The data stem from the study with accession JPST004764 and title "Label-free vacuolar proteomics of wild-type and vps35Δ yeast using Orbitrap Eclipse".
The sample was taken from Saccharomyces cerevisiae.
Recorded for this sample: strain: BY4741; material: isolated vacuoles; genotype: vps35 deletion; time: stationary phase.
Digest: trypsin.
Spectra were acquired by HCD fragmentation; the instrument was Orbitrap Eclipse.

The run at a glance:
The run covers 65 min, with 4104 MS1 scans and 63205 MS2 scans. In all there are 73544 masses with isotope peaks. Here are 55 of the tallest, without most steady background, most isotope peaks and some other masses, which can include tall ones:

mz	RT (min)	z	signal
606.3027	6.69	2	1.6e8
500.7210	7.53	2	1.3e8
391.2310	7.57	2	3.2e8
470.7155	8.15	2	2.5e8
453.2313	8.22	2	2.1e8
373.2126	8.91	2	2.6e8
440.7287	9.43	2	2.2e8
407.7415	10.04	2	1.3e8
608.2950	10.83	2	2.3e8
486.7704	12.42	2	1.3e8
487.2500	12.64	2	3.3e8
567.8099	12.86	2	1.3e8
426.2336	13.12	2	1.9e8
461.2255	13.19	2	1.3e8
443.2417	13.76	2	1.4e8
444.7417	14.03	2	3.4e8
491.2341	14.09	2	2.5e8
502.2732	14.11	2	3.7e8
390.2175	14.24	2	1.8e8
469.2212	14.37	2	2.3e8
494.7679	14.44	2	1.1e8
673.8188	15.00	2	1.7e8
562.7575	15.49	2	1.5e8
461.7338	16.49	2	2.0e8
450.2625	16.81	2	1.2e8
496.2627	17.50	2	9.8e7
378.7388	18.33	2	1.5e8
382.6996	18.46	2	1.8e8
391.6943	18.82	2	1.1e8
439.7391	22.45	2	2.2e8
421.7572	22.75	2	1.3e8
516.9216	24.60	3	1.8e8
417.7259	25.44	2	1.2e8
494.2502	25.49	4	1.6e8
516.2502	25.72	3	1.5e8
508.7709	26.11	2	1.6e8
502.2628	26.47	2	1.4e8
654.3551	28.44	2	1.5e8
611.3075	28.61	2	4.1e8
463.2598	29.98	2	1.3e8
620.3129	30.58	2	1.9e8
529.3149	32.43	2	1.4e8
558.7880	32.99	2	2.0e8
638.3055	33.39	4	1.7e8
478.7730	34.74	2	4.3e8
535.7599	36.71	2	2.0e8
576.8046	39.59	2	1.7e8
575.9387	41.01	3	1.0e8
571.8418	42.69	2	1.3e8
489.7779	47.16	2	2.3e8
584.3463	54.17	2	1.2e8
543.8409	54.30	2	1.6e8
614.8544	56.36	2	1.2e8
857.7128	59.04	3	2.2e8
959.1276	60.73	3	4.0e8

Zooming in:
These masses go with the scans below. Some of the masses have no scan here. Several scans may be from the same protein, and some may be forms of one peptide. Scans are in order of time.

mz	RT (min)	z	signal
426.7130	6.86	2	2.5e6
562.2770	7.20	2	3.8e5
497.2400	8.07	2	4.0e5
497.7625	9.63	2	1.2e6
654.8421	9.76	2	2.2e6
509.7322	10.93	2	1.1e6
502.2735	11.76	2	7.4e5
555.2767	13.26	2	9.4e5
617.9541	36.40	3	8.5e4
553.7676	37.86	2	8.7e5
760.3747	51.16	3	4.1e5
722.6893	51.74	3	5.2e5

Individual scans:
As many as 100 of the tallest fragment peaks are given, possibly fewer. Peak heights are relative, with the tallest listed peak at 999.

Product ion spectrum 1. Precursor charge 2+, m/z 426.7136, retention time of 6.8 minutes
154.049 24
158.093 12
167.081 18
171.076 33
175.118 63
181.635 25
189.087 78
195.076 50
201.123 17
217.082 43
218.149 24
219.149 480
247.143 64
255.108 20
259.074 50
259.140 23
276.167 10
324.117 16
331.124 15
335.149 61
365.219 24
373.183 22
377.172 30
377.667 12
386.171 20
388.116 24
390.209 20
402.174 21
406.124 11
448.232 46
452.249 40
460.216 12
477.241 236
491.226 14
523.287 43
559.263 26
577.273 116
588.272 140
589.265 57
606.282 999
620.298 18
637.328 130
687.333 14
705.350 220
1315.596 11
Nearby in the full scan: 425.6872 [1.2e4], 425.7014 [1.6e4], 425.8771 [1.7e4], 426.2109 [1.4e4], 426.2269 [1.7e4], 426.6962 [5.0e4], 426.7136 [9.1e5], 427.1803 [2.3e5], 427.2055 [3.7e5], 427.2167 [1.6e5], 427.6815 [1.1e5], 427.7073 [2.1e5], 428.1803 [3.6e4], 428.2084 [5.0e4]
Top hit: FVESNTR (confidence 0.99)
Fragment annotation:
606.28,y5+
219.15,a2+
477.24,y4+
705.35,y6+
588.27,y5-H2O+
189.09,internal ES-CO
247.14,b2+
175.12,y1+
217.08,internal ES
259.14,y2-NH3+
373.18,y3-NH3+
390.21,y3+
331.12,internal ESN
460.22,y4-NH3+
158.09,y1-NH3+
276.17,y2+

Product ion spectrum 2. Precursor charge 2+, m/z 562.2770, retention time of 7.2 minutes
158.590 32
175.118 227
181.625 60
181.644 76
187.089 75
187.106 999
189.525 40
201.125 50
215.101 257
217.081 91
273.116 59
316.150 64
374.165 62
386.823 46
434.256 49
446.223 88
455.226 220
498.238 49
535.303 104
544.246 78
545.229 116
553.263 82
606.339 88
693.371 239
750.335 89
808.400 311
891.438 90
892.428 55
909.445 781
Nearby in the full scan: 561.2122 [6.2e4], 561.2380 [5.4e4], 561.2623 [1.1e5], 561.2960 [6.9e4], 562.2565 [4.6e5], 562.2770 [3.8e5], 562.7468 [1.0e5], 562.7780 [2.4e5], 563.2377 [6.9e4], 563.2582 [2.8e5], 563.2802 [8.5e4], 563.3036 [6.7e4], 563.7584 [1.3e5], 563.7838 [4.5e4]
Top hit: DVTDSATTK(+58.01)K (confidence 0.65) / DVTDSATTKK(+58.01) (confidence 0.10)
The site of the modification is ambiguous.
Fragment annotation (top candidate):
187.11,a2+
909.45,y8+
808.40,y7+
215.10,b2+
693.37,y6+
455.23,y8++
535.30,y4+
217.08,internal TD
891.44,y8-H2O+
606.34,y5+
446.22,y8-H2O++
553.26,prec-H2O++
316.15,b3+
892.43,y8-NH3+
434.26,y3+

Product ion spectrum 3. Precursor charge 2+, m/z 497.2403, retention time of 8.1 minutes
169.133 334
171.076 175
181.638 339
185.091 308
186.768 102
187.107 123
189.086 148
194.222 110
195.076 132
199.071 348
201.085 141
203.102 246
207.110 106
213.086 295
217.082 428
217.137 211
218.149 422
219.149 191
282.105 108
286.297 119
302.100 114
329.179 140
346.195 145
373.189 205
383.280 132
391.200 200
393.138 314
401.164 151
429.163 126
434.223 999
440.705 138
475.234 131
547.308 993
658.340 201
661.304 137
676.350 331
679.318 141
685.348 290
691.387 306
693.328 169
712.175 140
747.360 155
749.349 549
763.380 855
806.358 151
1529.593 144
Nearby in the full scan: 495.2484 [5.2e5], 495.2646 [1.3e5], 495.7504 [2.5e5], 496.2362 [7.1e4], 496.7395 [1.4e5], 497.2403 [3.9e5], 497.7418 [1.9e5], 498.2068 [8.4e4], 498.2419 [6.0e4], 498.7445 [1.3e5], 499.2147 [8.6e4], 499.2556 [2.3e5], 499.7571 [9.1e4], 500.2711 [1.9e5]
Top hit: unknown

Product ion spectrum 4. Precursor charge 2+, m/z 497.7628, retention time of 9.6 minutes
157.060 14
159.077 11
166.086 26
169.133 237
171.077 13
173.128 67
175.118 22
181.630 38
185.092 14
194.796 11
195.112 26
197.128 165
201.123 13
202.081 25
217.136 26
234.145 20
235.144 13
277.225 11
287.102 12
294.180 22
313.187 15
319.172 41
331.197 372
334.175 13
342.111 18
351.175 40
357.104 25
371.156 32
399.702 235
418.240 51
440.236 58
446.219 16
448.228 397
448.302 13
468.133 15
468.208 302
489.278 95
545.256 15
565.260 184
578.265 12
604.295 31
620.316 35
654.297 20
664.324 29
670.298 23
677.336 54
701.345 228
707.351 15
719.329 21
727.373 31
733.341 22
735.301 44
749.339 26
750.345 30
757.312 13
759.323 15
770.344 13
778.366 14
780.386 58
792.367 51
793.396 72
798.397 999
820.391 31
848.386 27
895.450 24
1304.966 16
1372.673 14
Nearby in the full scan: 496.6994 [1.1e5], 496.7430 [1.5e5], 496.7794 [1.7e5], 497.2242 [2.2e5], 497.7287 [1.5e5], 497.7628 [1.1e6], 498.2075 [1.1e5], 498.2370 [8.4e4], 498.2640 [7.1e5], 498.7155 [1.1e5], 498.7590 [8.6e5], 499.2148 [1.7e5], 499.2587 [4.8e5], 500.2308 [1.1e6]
Top hit: VPPPSADPSK (confidence 0.99)
Fragment annotation:
798.40,y8+
448.23,y9++
331.20,y3+
468.21,internal PPSAD
169.13,a2+
399.70,y8++
701.35,y7+
565.26,internal PPPSAD
197.13,b2+
780.39,y8-H2O+
351.18,y7++
371.16,internal PSAD
604.30,y6+
664.32,b7+
195.11,internal PP
895.45,y9+
294.18,b3+
234.15,y2+
446.22,y4+
313.19,y3-H2O+
185.09,internal PS
159.08,internal SA

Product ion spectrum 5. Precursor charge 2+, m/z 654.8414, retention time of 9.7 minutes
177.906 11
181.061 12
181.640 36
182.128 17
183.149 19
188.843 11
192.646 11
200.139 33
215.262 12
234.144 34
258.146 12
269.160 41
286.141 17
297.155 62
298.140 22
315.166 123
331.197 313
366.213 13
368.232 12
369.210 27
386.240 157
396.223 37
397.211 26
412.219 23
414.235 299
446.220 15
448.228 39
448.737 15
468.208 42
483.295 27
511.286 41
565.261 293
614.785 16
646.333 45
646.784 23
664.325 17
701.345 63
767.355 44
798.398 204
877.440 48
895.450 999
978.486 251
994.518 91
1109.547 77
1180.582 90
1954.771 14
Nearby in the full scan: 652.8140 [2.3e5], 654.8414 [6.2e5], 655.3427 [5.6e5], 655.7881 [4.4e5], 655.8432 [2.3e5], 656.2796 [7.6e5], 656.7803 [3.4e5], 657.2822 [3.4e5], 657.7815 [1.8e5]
Against scan 4, this peptide measures about 314.16 Da heavier. Shared peaks include scan 4's y2+, y3+, y4+, y7+, y8+, y9+ and y9++. Moved by the same mass: scan 4's b2+ to 511.29 (b5+ here), b7+ to 978.49 (b10+ here).
Top hit: KADVPPPSADPSK (confidence 0.99)
Fragment annotation:
895.45,y9+
331.20,y3+
414.24,b4+
565.26,internal PPPSAD
978.49,b10+
798.40,y8+
386.24,a4+
315.17,b3+
994.52,y10+
1180.58,y12+
1109.55,y11+
701.35,y7+
297.16,b3-H2O+
877.44,y9-H2O+
646.33,prec-NH3++
468.21,internal PPSAD
511.29,b5+
448.23,y9++
396.22,b4-H2O+
234.14,y2+
200.14,b2+
483.30,a5+
397.21,b4-NH3+
298.14,b3-NH3+
286.14,internal ADV
182.13,b2-H2O+
446.22,y4+

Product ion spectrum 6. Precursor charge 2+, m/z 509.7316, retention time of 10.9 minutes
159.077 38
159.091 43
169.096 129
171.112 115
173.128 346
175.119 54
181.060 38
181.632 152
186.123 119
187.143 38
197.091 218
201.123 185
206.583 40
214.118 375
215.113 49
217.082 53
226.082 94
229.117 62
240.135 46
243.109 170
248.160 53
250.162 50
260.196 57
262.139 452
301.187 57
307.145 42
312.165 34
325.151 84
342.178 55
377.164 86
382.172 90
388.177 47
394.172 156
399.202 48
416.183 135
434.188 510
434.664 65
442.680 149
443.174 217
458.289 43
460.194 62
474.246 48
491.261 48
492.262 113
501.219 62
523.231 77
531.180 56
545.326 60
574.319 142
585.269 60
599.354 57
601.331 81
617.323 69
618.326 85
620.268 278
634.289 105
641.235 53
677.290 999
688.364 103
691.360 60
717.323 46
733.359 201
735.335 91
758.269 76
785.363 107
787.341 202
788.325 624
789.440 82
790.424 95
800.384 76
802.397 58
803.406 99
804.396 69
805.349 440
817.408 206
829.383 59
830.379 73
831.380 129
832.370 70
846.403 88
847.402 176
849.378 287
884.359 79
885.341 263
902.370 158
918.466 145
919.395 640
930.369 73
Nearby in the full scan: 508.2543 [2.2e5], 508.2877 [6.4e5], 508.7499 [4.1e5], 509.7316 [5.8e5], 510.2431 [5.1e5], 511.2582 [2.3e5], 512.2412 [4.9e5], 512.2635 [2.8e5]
Top hit: VNQGWGDDK (confidence 0.99)
Fragment annotation:
677.29,y6+
919.40,y8+
788.33,y7-NH3+
434.19,y4+
262.14,y2+
805.35,y7+
214.12,b2+
620.27,y5+
197.09,b2-NH3+
787.34,y7-H2O+
243.11,internal NQ
902.37,y8-NH3+
394.17,y7-H2O++
416.18,y4-H2O+
186.12,a2+
382.17,b4-NH3+
377.16,y3+
325.15,b3-NH3+
460.19,y8++
501.22,prec-NH3++
585.27,b5+
342.18,b3+
215.11,internal NQ-CO
399.20,b4+
159.09,W immonium
Likely co-fragmented peptide: AVNTGM(+15.99)EPGK, 2+, precursor 510.24. Ions: b2+ 171.11, y3+ 301.19, y6+ 634.29, y7+ 735.34, y8+ 849.38

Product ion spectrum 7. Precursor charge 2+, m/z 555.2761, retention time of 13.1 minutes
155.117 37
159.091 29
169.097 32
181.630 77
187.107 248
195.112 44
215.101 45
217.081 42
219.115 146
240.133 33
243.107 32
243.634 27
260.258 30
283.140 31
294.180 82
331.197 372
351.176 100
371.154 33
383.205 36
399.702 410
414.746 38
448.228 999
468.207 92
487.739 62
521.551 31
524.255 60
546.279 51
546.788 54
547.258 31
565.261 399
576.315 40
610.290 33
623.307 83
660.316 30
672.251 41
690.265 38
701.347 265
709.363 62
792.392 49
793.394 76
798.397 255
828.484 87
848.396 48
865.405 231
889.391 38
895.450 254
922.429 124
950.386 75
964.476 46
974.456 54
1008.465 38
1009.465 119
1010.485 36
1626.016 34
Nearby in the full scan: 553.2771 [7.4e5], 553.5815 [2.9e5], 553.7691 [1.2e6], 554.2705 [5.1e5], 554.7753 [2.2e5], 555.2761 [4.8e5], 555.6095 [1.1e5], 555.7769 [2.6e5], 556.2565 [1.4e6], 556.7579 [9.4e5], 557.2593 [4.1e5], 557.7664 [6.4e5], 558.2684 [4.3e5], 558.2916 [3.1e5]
Against scan 4, this peptide measures about 115.03 Da heavier. Shared peaks include scan 4's y3+, y7+, y7++, y8+, y8++, y9+ and y9++.
Top hit: DVPPPSADPSK (confidence 0.75)
Fragment annotation:
448.23,y9++
399.70,y8++
565.26,internal PPPSAD
331.20,y3+
701.35,y7+
798.40,y8+
895.45,y9+
187.11,a2+
351.18,y7++
468.21,internal PPSAD
294.18,internal VPP
215.10,b2+
195.11,internal PP
371.15,internal PSAD

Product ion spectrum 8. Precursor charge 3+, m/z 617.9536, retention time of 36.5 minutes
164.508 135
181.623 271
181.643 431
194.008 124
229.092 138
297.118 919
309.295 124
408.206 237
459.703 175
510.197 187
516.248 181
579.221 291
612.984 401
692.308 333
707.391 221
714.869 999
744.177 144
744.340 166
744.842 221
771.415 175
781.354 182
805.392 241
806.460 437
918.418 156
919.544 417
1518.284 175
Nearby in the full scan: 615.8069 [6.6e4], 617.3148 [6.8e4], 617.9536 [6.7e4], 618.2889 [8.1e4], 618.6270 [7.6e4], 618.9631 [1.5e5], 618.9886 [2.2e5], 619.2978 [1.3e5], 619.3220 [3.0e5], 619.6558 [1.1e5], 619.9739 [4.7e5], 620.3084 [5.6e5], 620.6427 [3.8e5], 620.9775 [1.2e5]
Top hit: unassigned

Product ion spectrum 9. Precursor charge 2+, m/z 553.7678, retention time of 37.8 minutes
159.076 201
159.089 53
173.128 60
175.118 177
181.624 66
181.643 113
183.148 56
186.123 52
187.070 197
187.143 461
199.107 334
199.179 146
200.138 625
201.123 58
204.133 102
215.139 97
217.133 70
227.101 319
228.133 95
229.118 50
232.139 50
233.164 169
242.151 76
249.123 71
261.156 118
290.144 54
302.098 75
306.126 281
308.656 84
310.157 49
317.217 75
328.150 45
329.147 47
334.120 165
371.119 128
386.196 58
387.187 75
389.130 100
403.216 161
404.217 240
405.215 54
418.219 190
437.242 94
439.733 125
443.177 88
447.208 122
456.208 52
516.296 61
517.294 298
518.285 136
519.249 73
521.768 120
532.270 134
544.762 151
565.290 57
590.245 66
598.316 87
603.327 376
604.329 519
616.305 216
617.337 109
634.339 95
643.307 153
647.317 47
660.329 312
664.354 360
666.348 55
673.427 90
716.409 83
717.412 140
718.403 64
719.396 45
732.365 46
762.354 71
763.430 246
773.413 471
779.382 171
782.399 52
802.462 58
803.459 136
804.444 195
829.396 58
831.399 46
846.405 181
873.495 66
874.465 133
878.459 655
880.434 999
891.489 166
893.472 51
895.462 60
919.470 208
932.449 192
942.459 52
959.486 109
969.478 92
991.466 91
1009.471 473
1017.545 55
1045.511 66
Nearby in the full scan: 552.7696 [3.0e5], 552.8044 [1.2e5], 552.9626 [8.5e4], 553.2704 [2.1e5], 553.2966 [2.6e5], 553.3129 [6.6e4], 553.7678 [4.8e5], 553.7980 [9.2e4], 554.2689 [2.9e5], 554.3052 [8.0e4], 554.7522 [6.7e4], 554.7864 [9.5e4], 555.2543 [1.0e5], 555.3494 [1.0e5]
Top hit: M(+15.99)WLQEIDR (confidence 0.99)
Fragment annotation:
773.41,y6+
660.33,y5+
306.13,a2+
175.12,y1+
334.12,b2+
643.31,y5-NH3+
544.76,prec-H2O++
532.27,y4+
447.21,b3+
521.77,prec-CH4SO++
959.49,y7+
290.14,y2+
159.09,W immonium
942.46,y7-NH3+

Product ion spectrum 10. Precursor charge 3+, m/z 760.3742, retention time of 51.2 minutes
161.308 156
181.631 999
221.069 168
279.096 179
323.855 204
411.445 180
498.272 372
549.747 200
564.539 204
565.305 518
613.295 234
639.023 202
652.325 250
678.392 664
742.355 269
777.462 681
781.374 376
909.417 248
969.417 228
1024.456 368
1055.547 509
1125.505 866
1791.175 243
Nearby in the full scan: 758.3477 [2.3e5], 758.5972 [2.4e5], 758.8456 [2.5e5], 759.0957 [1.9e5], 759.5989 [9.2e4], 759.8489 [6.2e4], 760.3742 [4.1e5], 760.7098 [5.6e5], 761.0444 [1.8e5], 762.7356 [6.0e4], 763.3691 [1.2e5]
Top hit: GSHGIIIVYDVTDQESFN(+0.98)GVK (confidence 0.45)
Fragment annotation:
1125.51,y10+
777.46,b8+
678.39,b7+
565.31,b6+
1055.55,b10+
781.37,y7+
1024.46,y9+
652.33,y6+
909.42,y8+
279.10,internal YD

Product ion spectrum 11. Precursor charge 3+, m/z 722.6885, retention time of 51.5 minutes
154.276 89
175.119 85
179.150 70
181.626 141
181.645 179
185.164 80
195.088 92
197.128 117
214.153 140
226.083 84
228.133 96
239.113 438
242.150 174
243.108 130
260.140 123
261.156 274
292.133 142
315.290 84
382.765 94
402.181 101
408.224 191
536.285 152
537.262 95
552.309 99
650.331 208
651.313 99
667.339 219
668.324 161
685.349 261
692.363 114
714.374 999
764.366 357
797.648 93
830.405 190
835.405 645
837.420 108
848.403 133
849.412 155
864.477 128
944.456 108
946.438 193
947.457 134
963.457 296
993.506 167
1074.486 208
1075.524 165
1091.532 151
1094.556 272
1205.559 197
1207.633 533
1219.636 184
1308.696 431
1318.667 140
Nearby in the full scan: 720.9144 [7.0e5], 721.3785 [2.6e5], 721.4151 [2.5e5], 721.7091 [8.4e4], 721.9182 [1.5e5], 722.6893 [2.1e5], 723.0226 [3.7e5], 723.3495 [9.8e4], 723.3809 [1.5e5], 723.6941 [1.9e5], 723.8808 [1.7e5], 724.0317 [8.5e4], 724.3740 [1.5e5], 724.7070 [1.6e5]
Top hit: QLSLQDYLNQQANNQFNK (confidence 0.99)
Fragment annotation:
835.41,y7+
764.37,y6+
963.46,y8+
261.16,y2+
685.35,b6+
667.34,b6-H2O+
650.33,y5+
1074.49,y9-NH3+
1205.56,y10+
946.44,y8-NH3+
408.22,y3+
830.41,b7-H2O+
242.15,b2+
1075.52,b9+
668.32,b6-NH3+
536.29,y4+
1091.53,y9+
214.15,a2+
1318.67,y11+
848.40,b7+
243.11,internal NQ
944.46,b8-NH3+
552.31,b5-H2O+
651.31,y11-NH3++
228.13,internal LN

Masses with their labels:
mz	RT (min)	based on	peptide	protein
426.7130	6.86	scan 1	FVESNTR	STM1
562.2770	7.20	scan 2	DVTDSATTK(+58.01)K (uncertain)	STM1, if the peptide is right
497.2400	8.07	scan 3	no label	-
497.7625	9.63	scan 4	VPPPSADPSK	STM1
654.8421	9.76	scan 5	KADVPPPSADPSK	STM1
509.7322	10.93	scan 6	VNQGWGDDK	STM1
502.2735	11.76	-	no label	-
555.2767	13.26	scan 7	DVPPPSADPSK (uncertain)	STM1, if the peptide is right
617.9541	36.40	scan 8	no label	-
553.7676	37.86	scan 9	M(+15.99)WLQEIDR	YPT1
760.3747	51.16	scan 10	GSHGIIIVYDVTDQESFN(+0.98)GVK (only a guess)	YPT1, if the peptide is right
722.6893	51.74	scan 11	QLSLQDYLNQQANNQFNK	STM1

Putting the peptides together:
- Scans 1, 4, 5, 6 and 11: 5 peptides of Suppressor protein STM1 (STM1, P39015). These scans cover residues 34-46, 106-114, 148-165 and 213-219 of its 273 residues. Scans 2 and 7 may belong here too.